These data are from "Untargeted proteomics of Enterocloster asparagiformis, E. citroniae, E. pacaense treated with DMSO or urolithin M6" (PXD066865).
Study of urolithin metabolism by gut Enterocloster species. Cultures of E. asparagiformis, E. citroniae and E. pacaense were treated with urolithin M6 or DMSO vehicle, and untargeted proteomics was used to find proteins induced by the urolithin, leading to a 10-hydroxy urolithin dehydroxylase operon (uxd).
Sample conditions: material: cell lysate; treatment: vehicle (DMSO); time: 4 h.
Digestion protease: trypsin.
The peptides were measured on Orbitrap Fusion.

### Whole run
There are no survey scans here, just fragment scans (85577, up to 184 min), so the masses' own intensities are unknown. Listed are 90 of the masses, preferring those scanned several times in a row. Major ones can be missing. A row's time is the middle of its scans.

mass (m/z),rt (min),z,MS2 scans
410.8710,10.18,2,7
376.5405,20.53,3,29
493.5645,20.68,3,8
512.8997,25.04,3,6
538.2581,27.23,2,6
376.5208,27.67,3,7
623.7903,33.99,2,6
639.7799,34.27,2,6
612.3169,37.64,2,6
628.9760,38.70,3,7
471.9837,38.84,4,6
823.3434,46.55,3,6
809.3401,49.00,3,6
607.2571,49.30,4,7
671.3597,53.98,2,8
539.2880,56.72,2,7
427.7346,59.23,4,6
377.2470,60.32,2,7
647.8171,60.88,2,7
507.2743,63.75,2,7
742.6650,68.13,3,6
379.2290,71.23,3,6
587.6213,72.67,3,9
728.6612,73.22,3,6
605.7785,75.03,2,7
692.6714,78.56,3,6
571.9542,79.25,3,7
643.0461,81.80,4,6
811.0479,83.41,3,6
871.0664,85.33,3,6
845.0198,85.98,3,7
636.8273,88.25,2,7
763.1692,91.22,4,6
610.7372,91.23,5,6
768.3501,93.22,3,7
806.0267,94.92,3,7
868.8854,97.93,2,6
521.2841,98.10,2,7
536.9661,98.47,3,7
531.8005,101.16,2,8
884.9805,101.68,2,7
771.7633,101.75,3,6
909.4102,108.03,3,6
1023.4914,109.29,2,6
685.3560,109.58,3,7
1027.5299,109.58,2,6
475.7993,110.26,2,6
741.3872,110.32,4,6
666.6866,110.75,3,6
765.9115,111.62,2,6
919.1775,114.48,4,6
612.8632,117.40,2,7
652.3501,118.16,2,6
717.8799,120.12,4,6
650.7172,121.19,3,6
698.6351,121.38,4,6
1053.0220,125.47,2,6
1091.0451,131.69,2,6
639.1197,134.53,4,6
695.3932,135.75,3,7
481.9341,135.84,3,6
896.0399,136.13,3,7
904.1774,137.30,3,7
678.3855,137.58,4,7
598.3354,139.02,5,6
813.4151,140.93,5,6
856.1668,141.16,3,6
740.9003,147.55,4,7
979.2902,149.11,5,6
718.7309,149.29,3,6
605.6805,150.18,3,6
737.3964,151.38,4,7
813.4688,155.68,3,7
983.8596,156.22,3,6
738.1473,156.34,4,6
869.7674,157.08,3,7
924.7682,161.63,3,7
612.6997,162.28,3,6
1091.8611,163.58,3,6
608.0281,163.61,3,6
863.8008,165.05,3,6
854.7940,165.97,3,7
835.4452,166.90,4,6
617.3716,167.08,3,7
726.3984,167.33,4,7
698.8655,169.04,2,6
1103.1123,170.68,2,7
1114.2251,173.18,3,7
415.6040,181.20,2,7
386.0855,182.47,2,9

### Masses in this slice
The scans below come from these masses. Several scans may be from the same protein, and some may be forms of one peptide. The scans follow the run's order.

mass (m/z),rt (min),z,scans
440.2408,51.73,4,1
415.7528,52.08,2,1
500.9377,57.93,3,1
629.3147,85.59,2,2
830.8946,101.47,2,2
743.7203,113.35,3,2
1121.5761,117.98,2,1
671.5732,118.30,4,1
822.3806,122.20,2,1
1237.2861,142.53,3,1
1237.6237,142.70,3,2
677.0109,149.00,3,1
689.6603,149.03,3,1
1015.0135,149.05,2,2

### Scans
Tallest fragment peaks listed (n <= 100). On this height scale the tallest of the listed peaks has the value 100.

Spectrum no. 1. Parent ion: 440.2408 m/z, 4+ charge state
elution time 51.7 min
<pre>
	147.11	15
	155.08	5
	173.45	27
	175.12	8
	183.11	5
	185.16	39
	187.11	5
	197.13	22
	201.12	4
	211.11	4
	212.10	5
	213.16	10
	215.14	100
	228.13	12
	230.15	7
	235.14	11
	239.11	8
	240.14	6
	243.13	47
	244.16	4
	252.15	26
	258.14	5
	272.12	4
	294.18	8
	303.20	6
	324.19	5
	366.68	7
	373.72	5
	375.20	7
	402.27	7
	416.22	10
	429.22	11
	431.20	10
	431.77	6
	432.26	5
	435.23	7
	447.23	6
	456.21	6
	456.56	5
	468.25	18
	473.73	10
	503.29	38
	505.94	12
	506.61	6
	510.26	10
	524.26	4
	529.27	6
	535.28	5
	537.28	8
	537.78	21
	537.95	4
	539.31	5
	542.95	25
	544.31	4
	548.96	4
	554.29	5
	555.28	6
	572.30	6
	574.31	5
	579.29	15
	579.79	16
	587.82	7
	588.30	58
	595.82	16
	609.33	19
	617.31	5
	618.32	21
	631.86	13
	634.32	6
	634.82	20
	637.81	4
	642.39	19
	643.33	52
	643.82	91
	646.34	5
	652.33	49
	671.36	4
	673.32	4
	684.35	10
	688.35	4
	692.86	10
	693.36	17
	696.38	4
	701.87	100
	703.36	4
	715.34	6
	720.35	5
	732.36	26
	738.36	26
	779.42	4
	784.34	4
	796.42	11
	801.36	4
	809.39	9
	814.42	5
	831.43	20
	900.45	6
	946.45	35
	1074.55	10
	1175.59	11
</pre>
Fragment annotation:
- y1, 147.11
- y3, 432.26
- y4, 503.29
- y4(2+), 252.15
- y5, 618.32
- y6, 732.36
- y6(2+), 366.68
- y7, 831.43
- y7(2+), 416.22
- y8, 946.45
- y8(2+), 473.73
- y9, 1074.55
- y9(2+), 537.78
- y10, 1175.59
- y10(2+), 588.30
- y11(2+), 652.33
- y11(3+), 435.23
- y12(2+), 701.87
- y12(3+), 468.25
- y13(3+), 505.94
- y14(3+), 548.96
- b2, 243.13
- b14(3+), 537.95
- y2-H2O, 258.14
- y6-NH3, 715.34
- y9-NH3(2+), 529.27
- y10-H2O(2+), 579.29
- y10-NH3(2+), 579.79
- y11-H2O(2+), 643.33
- y11-NH3(2+), 643.82
- y12-H2O(2+), 692.86
- y12-NH3(2+), 693.36
- a2, 215.14
- internal IV-CO, 185.16
- internal IV, 213.16
- internal VQ, 228.13
- internal TK, 230.15
Candidates, best first:
1) IEIVQTKDVNDAREK (near certain, 99%)
From: ABC transporter substrate-binding protein (WMQ36_00060, A0ABV1CZ05, Enterocloster hominis)

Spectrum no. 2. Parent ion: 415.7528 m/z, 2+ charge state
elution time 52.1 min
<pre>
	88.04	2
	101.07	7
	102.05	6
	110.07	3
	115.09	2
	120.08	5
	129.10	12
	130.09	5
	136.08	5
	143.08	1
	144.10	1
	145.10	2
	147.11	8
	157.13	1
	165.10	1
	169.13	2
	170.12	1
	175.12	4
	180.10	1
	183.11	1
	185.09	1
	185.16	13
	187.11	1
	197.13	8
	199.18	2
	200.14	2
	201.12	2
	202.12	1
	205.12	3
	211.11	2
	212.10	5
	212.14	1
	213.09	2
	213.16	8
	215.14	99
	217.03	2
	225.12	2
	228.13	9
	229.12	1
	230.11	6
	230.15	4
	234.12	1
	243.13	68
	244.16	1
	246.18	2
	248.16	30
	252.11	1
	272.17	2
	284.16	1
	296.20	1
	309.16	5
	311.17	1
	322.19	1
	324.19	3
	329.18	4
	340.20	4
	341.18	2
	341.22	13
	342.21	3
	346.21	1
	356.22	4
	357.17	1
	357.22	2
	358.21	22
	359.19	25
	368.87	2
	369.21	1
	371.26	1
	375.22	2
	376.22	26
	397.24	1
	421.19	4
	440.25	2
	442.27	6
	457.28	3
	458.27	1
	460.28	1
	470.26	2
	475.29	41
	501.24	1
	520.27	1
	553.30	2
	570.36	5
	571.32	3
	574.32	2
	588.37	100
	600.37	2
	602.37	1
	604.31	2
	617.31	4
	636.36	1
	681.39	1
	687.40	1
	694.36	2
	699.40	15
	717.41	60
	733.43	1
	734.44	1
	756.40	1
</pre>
Fragment annotation:
- y1, 147.11
- y2, 248.16
- y3, 376.22
- y4, 475.29
- y5, 588.37
- y6, 717.41
- b2, 243.13
- b3, 356.22
- y1-H2O, 129.10
- y1-NH3, 130.09
- y2-H2O, 230.15
- y3-H2O, 358.21
- y3-NH3, 359.19
- y4-H2O, 457.28
- y5-H2O, 570.36
- y6-H2O, 699.40
- b2-H2O, 225.12
- a2, 215.14
- internal IV-CO, 185.16
- internal VQ-CO, 200.14
- internal QT-CO, 202.12
- internal QT-H2O, 212.10
- internal IV, 213.16
- internal VQ, 228.13
- internal QT, 230.11
- internal VQT-H2O, 311.17
- internal VQT, 329.18
- internal IVQ, 341.22
- internal IVQT, 442.27
- internal EIVQ, 470.26
- imm. Q, 101.07
- imm. E, 102.05
Candidates, best first:
1) IEIVQTK (very likely, 95%)
From: ABC transporter substrate-binding protein (WMQ36_00060, A0ABV1CZ05, Enterocloster hominis)

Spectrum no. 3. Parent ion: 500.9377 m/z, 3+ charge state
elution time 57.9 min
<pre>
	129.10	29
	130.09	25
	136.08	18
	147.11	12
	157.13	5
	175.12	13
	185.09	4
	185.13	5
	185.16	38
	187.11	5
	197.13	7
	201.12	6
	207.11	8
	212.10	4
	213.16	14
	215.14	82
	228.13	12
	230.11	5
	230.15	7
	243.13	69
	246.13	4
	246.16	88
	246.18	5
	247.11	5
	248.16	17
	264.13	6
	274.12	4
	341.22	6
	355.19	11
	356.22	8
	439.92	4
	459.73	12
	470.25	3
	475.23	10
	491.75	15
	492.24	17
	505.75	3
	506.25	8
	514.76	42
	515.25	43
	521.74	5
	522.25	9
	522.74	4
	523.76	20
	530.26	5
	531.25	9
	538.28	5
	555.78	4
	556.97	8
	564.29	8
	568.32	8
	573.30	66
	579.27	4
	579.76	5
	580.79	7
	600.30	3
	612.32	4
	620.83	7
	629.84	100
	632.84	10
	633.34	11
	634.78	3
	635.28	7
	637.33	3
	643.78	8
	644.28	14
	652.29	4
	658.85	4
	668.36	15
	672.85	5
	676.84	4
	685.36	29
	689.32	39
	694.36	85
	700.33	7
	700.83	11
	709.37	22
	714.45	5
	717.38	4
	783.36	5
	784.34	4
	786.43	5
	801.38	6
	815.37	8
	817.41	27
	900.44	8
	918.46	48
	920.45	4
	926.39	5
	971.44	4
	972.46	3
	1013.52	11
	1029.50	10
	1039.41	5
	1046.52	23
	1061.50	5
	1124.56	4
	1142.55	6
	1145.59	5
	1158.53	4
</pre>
Against scan 1, this peptide measures about 257.14 Da lighter. The peaks in common include that scan's b2. Moved by the same mass: that scan's y3 to 175.12 (y1 here), y4 to 246.16 (y2 here), y6 to 475.23 (y4 here), y8 to 689.32 (y6 here), y9 to 817.41 (y7 here).
Fragment annotation:
- y1, 175.12
- y2, 246.16
- y4, 475.23
- y6, 689.32
- y7, 817.41
- y8, 918.46
- y8(2+), 459.73
- y9, 1046.52
- y9(2+), 523.76
- y10, 1145.59
- y10(2+), 573.30
- y11(2+), 629.84
- y12(2+), 694.36
- b2, 243.13
- b3, 356.22
- y9-NH3, 1029.50
- y9-H2O(2+), 514.76
- y9-NH3(2+), 515.25
- y10-H2O(2+), 564.29
- y11-H2O(2+), 620.83
- y12-H2O(2+), 685.36
- a2, 215.14
- internal IV-CO, 185.16
- internal QT-H2O, 212.10
- internal IV, 213.16
- internal VQ, 228.13
- internal QT, 230.11
- internal TK, 230.15
- internal IVQ, 341.22
Candidates, best first:
1) IEIVQTKDVNDAR (near certain, 99%)
From: ABC transporter substrate-binding protein (WMQ36_00060, A0ABV1CZ05, Enterocloster hominis)

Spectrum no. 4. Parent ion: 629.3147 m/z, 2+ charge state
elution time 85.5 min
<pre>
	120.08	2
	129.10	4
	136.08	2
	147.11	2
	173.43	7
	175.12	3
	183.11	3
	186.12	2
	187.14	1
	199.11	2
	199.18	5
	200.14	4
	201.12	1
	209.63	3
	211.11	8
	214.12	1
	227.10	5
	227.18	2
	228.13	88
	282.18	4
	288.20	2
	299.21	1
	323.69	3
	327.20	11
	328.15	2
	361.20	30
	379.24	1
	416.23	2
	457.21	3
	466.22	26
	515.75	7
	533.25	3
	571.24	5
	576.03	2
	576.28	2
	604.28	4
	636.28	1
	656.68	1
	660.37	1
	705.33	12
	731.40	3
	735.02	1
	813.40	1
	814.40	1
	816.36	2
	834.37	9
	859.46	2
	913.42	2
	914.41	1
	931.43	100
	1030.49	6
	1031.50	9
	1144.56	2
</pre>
Fragment annotation:
- y1, 175.12
- y2, 361.20
- y4, 533.25
- y5, 604.28
- y6, 705.33
- y7, 834.37
- y8, 931.43
- y8(2+), 466.22
- y9, 1030.49
- y9(2+), 515.75
- b2, 228.13
- b3, 327.20
- y7-H2O, 816.36
- y8-H2O, 913.42
- y8-NH3, 914.41
- y8-H2O(2+), 457.21
- b2-NH3, 211.11
- a2, 200.14
- a3, 299.21
- internal NV-CO, 186.12
- internal PE-CO, 199.11
- internal NV, 214.12
- internal PE, 227.10
- internal PET, 328.15
- internal PETAGD, 571.24
Candidates, best first:
1) LNVPETAGDWR (near certain, 99%)
From: ABC transporter substrate-binding protein (WMQ36_00060, A0ABV1CZ05, Enterocloster hominis)

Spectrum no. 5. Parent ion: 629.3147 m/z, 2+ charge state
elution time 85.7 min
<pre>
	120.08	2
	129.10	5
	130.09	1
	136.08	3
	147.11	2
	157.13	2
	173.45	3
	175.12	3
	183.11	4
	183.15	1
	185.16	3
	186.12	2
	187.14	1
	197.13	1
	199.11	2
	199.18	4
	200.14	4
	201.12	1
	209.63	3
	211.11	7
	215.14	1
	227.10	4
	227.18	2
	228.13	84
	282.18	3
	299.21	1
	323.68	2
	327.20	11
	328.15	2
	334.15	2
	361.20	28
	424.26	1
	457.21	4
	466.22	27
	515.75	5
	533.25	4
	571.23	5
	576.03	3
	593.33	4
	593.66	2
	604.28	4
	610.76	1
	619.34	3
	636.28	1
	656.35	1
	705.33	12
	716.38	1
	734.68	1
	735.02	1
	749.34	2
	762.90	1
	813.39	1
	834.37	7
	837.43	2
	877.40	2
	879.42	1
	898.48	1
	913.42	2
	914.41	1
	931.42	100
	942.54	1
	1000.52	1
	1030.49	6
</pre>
Same precursor as scan 4 and at about the same time. Shared peaks include scan 4's y4, y5, y6, y7, y8, y8(2+), y9 and y9(2+).
Fragment annotation:
- y1, 175.12
- y2, 361.20
- y4, 533.25
- y5, 604.28
- y6, 705.33
- y7, 834.37
- y8, 931.42
- y8(2+), 466.22
- y9, 1030.49
- y9(2+), 515.75
- b2, 228.13
- b3, 327.20
- y8-H2O, 913.42
- y8-NH3, 914.41
- y8-H2O(2+), 457.21
- b2-NH3, 211.11
- b9-H2O, 879.42
- a2, 200.14
- a3, 299.21
- internal VP, 197.13
- internal PE-CO, 199.11
- internal PE, 227.10
- internal PET, 328.15
- internal PETAGD, 571.23
Candidates, best first:
1) LNVPETAGDWR (near certain, 99%)
From: ABC transporter substrate-binding protein (WMQ36_00060, A0ABV1CZ05, Enterocloster hominis)

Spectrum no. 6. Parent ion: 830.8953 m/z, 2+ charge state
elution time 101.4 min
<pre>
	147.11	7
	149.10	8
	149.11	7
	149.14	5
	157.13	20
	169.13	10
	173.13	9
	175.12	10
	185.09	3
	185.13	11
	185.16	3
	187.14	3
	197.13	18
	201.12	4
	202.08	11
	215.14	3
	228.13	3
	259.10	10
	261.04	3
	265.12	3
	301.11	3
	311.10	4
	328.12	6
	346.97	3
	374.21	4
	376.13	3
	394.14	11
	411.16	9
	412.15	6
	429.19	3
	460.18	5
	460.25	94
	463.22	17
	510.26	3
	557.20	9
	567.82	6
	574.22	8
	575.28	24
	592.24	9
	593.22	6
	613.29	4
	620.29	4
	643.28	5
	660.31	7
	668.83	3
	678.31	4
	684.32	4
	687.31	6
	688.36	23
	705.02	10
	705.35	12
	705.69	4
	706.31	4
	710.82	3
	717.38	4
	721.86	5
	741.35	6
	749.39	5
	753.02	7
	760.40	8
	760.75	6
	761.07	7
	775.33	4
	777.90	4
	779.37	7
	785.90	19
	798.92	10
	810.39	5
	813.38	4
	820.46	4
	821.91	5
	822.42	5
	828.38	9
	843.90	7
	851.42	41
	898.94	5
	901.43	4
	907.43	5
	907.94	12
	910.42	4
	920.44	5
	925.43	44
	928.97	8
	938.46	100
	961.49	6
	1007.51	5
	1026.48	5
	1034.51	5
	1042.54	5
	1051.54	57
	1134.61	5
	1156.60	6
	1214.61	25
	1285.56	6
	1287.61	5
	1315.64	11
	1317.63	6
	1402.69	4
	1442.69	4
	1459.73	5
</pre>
Fragment annotation:
- y1, 175.12
- y4, 460.25
- y5, 575.28
- y6, 688.36
- y7, 851.42
- y8, 938.46
- y9, 1051.54
- y10, 1214.61
- y11, 1315.64
- y12, 1402.69
- b2, 202.08
- b3, 259.10
- y8-H2O, 920.44
- y9-NH3, 1034.51
- y13-NH3, 1442.69
- b4-H2O, 328.12
- b6-H2O, 592.24
- b6-NH3, 593.22
- b7-NH3, 706.31
- internal LS-CO, 173.13
- internal LS, 201.12
Candidates, best first:
1) SNGSTYLSYIDPTSR (near certain, 99%)
From: ABC transporter substrate-binding protein (WMQ36_00060, A0ABV1CZ05, Enterocloster hominis)

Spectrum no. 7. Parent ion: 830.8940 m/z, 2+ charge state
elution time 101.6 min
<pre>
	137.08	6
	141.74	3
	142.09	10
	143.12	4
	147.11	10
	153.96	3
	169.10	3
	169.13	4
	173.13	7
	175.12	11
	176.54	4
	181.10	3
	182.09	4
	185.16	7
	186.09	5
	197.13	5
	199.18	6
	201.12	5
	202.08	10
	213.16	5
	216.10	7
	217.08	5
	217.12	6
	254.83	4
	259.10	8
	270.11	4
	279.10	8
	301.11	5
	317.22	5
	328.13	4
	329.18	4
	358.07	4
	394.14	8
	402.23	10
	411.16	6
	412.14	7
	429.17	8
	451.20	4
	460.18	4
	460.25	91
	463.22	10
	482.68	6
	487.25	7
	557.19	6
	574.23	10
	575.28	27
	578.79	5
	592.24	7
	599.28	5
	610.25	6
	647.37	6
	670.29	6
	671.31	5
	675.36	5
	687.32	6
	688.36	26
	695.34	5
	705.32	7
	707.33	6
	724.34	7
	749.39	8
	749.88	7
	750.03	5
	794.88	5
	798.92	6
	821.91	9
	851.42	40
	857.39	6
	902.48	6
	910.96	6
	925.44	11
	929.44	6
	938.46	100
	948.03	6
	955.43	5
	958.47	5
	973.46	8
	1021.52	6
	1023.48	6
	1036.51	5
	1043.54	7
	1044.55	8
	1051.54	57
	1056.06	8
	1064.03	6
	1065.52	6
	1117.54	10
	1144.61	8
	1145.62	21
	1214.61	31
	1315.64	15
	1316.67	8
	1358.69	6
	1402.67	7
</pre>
The same precursor as scan 6 and at about the same time. Recurring here: that scan's y5, y6, y7, y8, y9, y10, y11 and y12.
Fragment annotation:
- y1, 175.12
- y4, 460.25
- y5, 575.28
- y6, 688.36
- y7, 851.42
- y8, 938.46
- y9, 1051.54
- y10, 1214.61
- y11, 1315.64
- y12, 1402.67
- b2, 202.08
- b3, 259.10
- b4-H2O, 328.13
- b5-H2O, 429.17
- b6-H2O, 592.24
- b7-H2O, 705.32
- internal LS-CO, 173.13
- internal LS, 201.12
Candidates, best first:
1) SNGSTYLSYIDPTSR (near certain, 99%)
From: ABC transporter substrate-binding protein (WMQ36_00060, A0ABV1CZ05, Enterocloster hominis)

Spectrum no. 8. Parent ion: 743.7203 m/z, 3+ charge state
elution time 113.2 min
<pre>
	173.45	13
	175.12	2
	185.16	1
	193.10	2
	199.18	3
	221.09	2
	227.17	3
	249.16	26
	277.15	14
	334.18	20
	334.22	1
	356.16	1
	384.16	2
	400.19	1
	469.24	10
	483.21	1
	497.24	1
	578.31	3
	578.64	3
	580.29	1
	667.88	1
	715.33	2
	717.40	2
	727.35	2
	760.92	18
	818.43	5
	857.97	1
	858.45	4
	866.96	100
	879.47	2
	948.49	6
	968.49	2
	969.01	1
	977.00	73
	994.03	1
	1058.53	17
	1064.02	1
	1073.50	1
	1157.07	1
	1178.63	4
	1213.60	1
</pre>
Fragment annotation:
- y1, 175.12
- y5, 727.35
- y9, 1178.63
- y11(2+), 717.40
- y12(2+), 760.92
- y13(2+), 818.43
- y14(2+), 866.96
- y15(2+), 948.49
- y16(2+), 977.00
- y17(2+), 1058.53
- b2, 277.15
- b3, 334.18
- b4, 497.24
- y3-NH3, 400.19
- y14-NH3(2+), 858.45
- y16-NH3(2+), 968.49
- a2, 249.16
- a4, 469.24
- internal YG-CO, 193.10
- internal LL-CO, 199.18
- internal YG, 221.09
- internal LL, 227.17
- internal YGY, 384.16
Candidates, best first:
1) IYGYPDSVRPQLLFYNQR (near certain, 99%)
From: ABC transporter substrate-binding protein (WMQ36_00060, A0ABV1CZ05, Enterocloster hominis)

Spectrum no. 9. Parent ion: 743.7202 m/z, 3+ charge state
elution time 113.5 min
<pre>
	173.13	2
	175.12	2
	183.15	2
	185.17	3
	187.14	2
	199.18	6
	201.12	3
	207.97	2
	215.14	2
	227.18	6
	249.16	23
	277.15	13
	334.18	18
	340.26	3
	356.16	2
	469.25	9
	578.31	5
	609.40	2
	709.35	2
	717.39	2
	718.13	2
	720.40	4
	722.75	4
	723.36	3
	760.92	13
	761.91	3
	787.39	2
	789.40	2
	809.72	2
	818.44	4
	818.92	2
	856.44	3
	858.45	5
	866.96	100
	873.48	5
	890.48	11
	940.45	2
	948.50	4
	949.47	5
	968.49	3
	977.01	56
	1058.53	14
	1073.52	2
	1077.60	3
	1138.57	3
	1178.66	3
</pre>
The same precursor as scan 8 and at about the same time. Recurring here: that scan's b3, y1, y12(2+), y13(2+), y14(2+), y15(2+), y16(2+) and y17(2+).
Fragment annotation:
- y1, 175.12
- y12(2+), 760.92
- y13(2+), 818.44
- y14(2+), 866.96
- y15(2+), 948.50
- y16(2+), 977.01
- y17(2+), 1058.53
- b2, 277.15
- b3, 334.18
- y14-NH3(2+), 858.45
- y16-NH3(2+), 968.49
- a2, 249.16
- internal LL-CO, 199.18
- internal LL, 227.18
Candidates, best first:
1) IYGYPDSVRPQLLFYNQR (very likely, 90%)
From: ABC transporter substrate-binding protein (WMQ36_00060, A0ABV1CZ05, Enterocloster hominis)

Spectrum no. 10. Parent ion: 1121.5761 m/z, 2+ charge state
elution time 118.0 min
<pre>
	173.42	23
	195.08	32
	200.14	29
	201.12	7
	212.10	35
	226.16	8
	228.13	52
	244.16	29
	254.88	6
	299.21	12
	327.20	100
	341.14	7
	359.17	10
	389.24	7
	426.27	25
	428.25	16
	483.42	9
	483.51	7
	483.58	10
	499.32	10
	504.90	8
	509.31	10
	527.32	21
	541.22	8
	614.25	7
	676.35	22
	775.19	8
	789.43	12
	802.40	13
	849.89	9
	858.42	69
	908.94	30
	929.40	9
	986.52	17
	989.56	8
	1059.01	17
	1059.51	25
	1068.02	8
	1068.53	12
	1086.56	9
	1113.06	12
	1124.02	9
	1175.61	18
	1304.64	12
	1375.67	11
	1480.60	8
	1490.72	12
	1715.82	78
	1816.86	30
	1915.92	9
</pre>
Fragment annotation:
- y3, 389.24
- y6, 676.35
- y7, 789.43
- y9, 989.56
- y11, 1175.61
- y12, 1304.64
- y13, 1375.67
- y14, 1490.72
- y16, 1715.82
- y16(2+), 858.42
- y17, 1816.86
- y17(2+), 908.94
- y18, 1915.92
- b2, 228.13
- b3, 327.20
- b4, 426.27
- b5, 527.32
- y10-H2O, 1086.56
- y16-NH3(2+), 849.89
- b5-H2O, 509.31
- a2, 200.14
- a3, 299.21
- a5, 499.32
- precursor-NH3(2+), 1113.06
- internal VT, 201.12
- internal PQD, 341.14
- internal PQDAE, 541.22
Candidates, best first:
1) NLVVTPQDAEADTVISAELEK (near certain, 99%)
From: ABC transporter substrate-binding protein (WMQ36_00060, A0ABV1CZ05, Enterocloster hominis)

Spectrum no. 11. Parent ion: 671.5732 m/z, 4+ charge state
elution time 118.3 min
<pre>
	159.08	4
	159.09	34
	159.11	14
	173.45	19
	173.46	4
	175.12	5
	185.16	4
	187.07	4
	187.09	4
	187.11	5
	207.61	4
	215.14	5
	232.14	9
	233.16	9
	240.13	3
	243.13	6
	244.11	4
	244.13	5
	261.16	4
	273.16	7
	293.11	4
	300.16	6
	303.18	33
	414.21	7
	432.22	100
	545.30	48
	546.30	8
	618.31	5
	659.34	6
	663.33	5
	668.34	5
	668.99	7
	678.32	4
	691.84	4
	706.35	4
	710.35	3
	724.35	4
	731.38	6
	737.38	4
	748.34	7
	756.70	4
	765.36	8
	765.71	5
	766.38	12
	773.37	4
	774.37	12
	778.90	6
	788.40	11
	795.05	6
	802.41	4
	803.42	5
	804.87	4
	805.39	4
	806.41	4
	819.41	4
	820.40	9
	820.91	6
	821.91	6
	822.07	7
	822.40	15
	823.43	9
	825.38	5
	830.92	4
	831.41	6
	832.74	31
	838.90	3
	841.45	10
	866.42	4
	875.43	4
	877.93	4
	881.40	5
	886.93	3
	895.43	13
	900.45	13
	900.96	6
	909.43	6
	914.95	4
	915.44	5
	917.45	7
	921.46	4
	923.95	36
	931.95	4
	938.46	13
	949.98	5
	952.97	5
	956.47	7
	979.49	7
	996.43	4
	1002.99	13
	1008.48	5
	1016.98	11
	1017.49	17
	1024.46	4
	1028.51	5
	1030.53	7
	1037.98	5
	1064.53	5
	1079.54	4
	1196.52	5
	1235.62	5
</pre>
Fragment annotation:
- y1, 175.12
- y2, 232.14
- y3, 303.18
- y4, 432.22
- y5, 545.30
- y5(2+), 273.16
- y6, 731.38
- y7, 788.40
- y8, 917.45
- y9, 1030.53
- b2, 261.16
- b4, 546.30
- b6, 766.38
- y4-H2O, 414.21
- y4-H2O(2+), 207.61
- a2, 233.16
- internal IEG, 300.16
- imm. W, 159.09
Candidates, best first:
1) IFDK(ac)YGVDPAQM(ox)ETIEGWIEAGR (long shot, 25%)
2) (ac)-IFDKYGVDPAQM(ox)ETIEGWIEAGR (long shot, 10%)
Too few site-determining ions to place the modification firmly.
From: ABC transporter substrate-binding protein (WMQ36_00060, A0ABV1CZ05, Enterocloster hominis), if the peptide is right

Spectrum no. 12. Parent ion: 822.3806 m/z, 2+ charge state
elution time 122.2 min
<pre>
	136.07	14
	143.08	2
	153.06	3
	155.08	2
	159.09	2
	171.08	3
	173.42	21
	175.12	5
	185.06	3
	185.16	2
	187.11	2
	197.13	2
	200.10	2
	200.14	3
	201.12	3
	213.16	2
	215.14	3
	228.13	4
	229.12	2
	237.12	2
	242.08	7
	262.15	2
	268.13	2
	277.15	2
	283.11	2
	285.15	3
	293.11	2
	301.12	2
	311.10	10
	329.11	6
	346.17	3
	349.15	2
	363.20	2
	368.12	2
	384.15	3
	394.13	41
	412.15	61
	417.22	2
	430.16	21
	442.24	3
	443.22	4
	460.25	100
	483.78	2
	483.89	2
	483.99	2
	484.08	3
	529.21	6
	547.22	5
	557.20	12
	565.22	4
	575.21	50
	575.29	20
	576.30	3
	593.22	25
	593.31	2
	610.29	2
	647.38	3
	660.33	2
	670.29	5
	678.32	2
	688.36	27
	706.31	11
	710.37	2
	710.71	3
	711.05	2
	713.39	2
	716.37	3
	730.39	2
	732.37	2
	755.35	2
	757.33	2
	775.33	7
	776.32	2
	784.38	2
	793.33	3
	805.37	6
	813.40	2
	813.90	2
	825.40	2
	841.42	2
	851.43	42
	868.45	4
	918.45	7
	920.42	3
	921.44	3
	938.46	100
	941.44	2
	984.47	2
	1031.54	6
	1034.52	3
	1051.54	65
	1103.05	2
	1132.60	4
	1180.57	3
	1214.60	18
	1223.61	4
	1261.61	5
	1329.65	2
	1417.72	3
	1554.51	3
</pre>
Compared with scan 7, this peptide measures about 17.03 Da lighter. Recurring here: scan 7's y1, y4, y5, y6, y7, y8, y9 and y10. Shifted by that mass: scan 7's b2 to 185.06, b3 to 242.08.
Fragment annotation:
- y1, 175.12
- y2, 262.15
- y3, 363.20
- y4, 460.25
- y5, 575.29
- y6, 688.36
- y7, 851.43
- y8, 938.46
- y9, 1051.54
- y10, 1214.60
- b2, 185.06
- b3, 242.08
- b4, 329.11
- b5, 430.16
- b6, 593.22
- b7, 706.31
- b8, 793.33
- y3-NH3, 346.17
- y4-H2O, 442.24
- y4-NH3, 443.22
- y8-NH3, 921.44
- y9-NH3, 1034.52
- b4-H2O, 311.10
- b5-H2O, 412.15
- b6-H2O, 575.21
- b8-H2O, 775.33
- a4, 301.12
- a6, 565.22
- internal LS, 201.12
- internal ID, 229.12
- internal YL, 277.15
- imm. Y, 136.07
Candidates, best first:
1) SN(-nh3)GSTYLSYIDPTSR (likely, 70%)
From: ABC transporter substrate-binding protein (WMQ36_00060, A0ABV1CZ05, Enterocloster hominis), if the peptide is right

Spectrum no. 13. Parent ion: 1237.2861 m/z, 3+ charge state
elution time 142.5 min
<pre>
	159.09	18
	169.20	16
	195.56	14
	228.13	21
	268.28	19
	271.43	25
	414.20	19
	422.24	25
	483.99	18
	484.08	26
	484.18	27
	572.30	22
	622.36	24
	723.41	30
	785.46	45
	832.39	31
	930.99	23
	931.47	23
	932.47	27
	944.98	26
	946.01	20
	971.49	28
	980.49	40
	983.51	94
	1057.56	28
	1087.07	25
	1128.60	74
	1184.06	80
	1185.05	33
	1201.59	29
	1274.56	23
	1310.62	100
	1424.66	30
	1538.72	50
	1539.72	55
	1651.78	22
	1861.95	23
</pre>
Fragment annotation:
- y3, 422.24
- y5, 622.36
- y6, 723.41
- y8, 983.51
- y11, 1310.62
- y12, 1424.66
- y13, 1538.72
- y14, 1651.78
- b7, 785.46
- b11, 1057.56
- b12, 1128.60
- b18(2+), 944.98
- b19(2+), 980.49
- y20-NH3(2+), 1185.05
- b19-H2O(2+), 971.49
- internal IN, 228.13
- imm. W, 159.09
- y13 13C, 1539.72
Candidates, best first:
1) APVFKEIGTGGAPVSQYWAVINNPDDPYTSLFQK (very likely, 90%)
From: ABC transporter substrate-binding protein (WMQ36_00060, A0ABV1CZ05, Enterocloster hominis)

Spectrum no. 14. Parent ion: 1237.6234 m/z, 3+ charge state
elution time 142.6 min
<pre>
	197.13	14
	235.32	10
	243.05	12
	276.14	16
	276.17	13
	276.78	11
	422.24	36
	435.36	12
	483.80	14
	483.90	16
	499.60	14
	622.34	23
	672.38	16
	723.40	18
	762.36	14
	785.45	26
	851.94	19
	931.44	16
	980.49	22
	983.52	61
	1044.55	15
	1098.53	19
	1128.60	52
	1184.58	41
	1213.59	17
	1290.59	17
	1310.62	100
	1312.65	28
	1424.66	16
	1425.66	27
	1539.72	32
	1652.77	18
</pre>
Fragment annotation:
- y3, 422.24
- y6, 723.40
- y8, 983.52
- y9, 1098.53
- y10, 1213.59
- y11, 1310.62
- y12, 1424.66
- b6, 672.38
- b7, 785.45
- b12, 1128.60
- b17(2+), 851.94
- b19(2+), 980.49
- y20-H2O(2+), 1184.58
- y26-H2O(2+), 1425.66
- internal PV, 197.13
- internal FQ, 276.14
- internal FK, 276.17
Candidates, best first:
1) APVFKEIGTGGAPVSQYWAVINNPDDPYTSLFQK selected as M+1 (toss-up, 55%)
2) APVFKEIGTGGAPVSQYWAVIN(deam)NPDDPYTSLFQK (long shot, 15%)
3) APVFKEIGTGGAPVSQYWAVINN(deam)PDDPYTSLFQK (long shot, 15%)
A deamidated peptide is hard to tell from a heavier isotope of the unmodified one.
From: ABC transporter substrate-binding protein (WMQ36_00060, A0ABV1CZ05, Enterocloster hominis)

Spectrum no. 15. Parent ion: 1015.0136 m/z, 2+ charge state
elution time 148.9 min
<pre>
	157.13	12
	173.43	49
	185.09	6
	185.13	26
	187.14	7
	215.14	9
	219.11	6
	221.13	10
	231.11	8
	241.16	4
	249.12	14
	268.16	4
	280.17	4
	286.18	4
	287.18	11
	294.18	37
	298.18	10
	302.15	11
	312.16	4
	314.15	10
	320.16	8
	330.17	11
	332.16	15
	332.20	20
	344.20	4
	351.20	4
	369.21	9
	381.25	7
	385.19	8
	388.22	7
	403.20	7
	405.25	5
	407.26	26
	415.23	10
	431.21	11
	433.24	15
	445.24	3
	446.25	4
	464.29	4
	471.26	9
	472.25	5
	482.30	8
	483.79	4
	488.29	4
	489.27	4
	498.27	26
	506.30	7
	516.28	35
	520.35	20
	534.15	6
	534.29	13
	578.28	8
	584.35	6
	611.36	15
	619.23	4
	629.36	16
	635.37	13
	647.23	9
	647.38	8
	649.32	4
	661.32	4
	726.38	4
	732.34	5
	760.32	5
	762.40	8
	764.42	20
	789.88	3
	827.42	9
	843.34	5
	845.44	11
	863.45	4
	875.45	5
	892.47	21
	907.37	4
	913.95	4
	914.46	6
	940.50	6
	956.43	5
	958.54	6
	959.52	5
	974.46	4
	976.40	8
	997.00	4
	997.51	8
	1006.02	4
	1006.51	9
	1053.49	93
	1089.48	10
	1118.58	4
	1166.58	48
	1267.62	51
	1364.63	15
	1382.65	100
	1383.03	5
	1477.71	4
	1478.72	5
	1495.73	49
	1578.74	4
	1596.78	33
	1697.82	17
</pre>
Fragment annotation:
- y2, 294.18
- y3, 407.26
- y4, 520.35
- y5, 635.37
- y6, 764.42
- y7, 892.47
- y8, 1053.49
- y9, 1166.58
- y10, 1267.62
- y11, 1382.65
- y12, 1495.73
- y13, 1596.78
- y14, 1697.82
- b2, 185.13
- b3, 332.20
- b4, 433.24
- b5, 534.29
- b6, 647.38
- b7, 762.40
- b8, 863.45
- y7-NH3, 875.45
- y11-H2O, 1364.63
- y12-H2O, 1477.71
- y13-H2O(2+), 789.88
- y15-H2O(2+), 913.95
- b4-H2O, 415.23
- b5-H2O, 516.28
- b6-H2O, 629.36
- b8-H2O, 845.44
- a2, 157.13
- a4, 405.25
- a5, 506.30
- precursor-H2O(2+), 1006.02
- internal TL-CO, 187.14
- internal TL, 215.14
- internal AF, 219.11
- internal FT-CO, 221.13
- internal FT-H2O, 231.11
- internal FT, 249.12
- internal AFT-H2O, 302.15
- internal TLD-H2O, 312.16
- internal AFT, 320.16
- internal TLD, 330.17
- internal TTLD, 431.21
- internal DLLF, 489.27
- internal C[+58.0055]QED, 534.15
- precursor-H2O(2+) 13C, 1006.51
- y12-H2O 13C, 1478.72
Candidates, best first:
1) LAFTTLDTLC[+58.0055]QEDLLFK (very likely, 90%)
From: ABC transporter substrate-binding protein (WMQ36_00060, A0ABV1CZ05, Enterocloster hominis)

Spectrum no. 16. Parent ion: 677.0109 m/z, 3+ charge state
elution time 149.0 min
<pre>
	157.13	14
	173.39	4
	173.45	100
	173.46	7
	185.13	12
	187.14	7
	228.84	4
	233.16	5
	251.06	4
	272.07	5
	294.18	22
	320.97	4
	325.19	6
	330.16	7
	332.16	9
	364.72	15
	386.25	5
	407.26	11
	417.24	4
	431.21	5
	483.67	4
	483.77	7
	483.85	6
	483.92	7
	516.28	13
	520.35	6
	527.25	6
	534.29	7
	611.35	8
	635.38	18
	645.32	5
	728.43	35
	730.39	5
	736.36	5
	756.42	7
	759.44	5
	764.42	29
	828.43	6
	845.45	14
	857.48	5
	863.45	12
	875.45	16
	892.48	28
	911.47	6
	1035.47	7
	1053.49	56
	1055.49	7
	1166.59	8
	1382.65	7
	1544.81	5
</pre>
Same neutral mass as scan 15, at another charge and at about the same time. Shared peaks include that scan's y3, y4, y5, y6, y7, y8, y9 and y11.
Fragment annotation:
- y2, 294.18
- y3, 407.26
- y4, 520.35
- y5, 635.38
- y6, 764.42
- y7, 892.48
- y8, 1053.49
- y8(2+), 527.25
- y9, 1166.59
- y11, 1382.65
- b2, 185.13
- b5, 534.29
- b8, 863.45
- y7-NH3, 875.45
- y8-H2O, 1035.47
- b5-H2O, 516.28
- b8-H2O, 845.45
- a2, 157.13
- internal TLD, 330.16
- internal TTLD, 431.21
Candidates, best first:
1) LAFTTLDTLC[+58.0055]QEDLLFK (very likely, 90%)
From: ABC transporter substrate-binding protein (WMQ36_00060, A0ABV1CZ05, Enterocloster hominis)

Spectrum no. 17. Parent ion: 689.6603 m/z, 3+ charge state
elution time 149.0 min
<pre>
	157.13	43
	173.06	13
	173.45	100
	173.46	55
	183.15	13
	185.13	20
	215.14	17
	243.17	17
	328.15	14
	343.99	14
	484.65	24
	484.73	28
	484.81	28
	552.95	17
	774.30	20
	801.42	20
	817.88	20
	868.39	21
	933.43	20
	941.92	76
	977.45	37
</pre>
Fragment annotation: no ion series assigned
Candidates, best first: not identified

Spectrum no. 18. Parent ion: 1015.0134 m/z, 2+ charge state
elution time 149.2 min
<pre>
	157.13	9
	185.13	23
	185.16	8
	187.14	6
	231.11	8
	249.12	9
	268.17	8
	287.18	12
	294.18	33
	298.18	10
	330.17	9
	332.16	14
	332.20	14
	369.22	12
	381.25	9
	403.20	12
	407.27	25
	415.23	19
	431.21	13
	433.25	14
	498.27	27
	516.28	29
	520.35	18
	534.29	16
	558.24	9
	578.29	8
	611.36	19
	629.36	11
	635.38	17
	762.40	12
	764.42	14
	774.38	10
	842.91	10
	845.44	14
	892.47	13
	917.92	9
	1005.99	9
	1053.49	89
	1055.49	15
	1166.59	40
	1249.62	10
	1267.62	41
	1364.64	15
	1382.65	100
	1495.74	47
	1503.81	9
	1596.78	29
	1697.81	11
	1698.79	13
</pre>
The same precursor as scan 15 and at about the same time. Recurring here: that scan's y7, y8, y9, y10, y11, y12, y13 and y14.
Fragment annotation:
- y2, 294.18
- y3, 407.27
- y4, 520.35
- y5, 635.38
- y6, 764.42
- y7, 892.47
- y8, 1053.49
- y9, 1166.59
- y10, 1267.62
- y11, 1382.65
- y12, 1495.74
- y13, 1596.78
- y14, 1697.81
- b2, 185.13
- b3, 332.20
- b4, 433.25
- b5, 534.29
- b7, 762.40
- y10-H2O, 1249.62
- y11-H2O, 1364.64
- b4-H2O, 415.23
- b5-H2O, 516.28
- b6-H2O, 629.36
- b8-H2O, 845.44
- a2, 157.13
- precursor-H2O(2+), 1005.99
- internal FT-H2O, 231.11
- internal FT, 249.12
- internal TLD, 330.17
- internal TTLD, 431.21
Candidates, best first:
1) LAFTTLDTLC[+58.0055]QEDLLFK (very likely, 90%)
From: ABC transporter substrate-binding protein (WMQ36_00060, A0ABV1CZ05, Enterocloster hominis)

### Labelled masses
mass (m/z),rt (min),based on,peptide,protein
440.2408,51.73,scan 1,IEIVQTKDVNDAREK,ABC transporter substrate-binding protein (A0ABV1CZ05)
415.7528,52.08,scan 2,IEIVQTK,ABC transporter substrate-binding protein (A0ABV1CZ05)
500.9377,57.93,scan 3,IEIVQTKDVNDAR,ABC transporter substrate-binding protein (A0ABV1CZ05)
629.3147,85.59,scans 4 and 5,LNVPETAGDWR,ABC transporter substrate-binding protein (A0ABV1CZ05)
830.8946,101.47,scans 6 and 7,SNGSTYLSYIDPTSR,ABC transporter substrate-binding protein (A0ABV1CZ05)
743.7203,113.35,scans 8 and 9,IYGYPDSVRPQLLFYNQR,ABC transporter substrate-binding protein (A0ABV1CZ05)
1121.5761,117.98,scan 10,NLVVTPQDAEADTVISAELEK,ABC transporter substrate-binding protein (A0ABV1CZ05)
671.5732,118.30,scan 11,IFDK(ac)YGVDPAQM(ox)ETIEGWIEAGR (only a guess),"ABC transporter substrate-binding protein (A0ABV1CZ05), if the peptide is right"
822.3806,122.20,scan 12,SN(-nh3)GSTYLSYIDPTSR (uncertain),"ABC transporter substrate-binding protein (A0ABV1CZ05), if the peptide is right"
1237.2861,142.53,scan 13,APVFKEIGTGGAPVSQYWAVINNPDDPYTSLFQK,ABC transporter substrate-binding protein (A0ABV1CZ05)
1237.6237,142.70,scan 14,APVFKEIGTGGAPVSQYWAVINNPDDPYTSLFQK selected as M+1 (uncertain),ABC transporter substrate-binding protein (A0ABV1CZ05)
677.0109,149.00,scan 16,LAFTTLDTLC[+58.0055]QEDLLFK,ABC transporter substrate-binding protein (A0ABV1CZ05)
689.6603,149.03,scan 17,not assigned,-
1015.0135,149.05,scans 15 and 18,LAFTTLDTLC[+58.0055]QEDLLFK,ABC transporter substrate-binding protein (A0ABV1CZ05)

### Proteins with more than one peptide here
- Scans 1, 2, 3, 4, 5, 6, 7, 8, 9, 10, 13, 14, 15, 16 and 18: 9 peptides of ABC transporter substrate-binding protein (WMQ36_00060, A0ABV1CZ05, Enterocloster hominis). These scans cover residues 94-108, 169-186, 215-229, 264-280, 312-322, 326-359 and 425-445 of its 474 residues. Scans 11 and 12 may belong here too.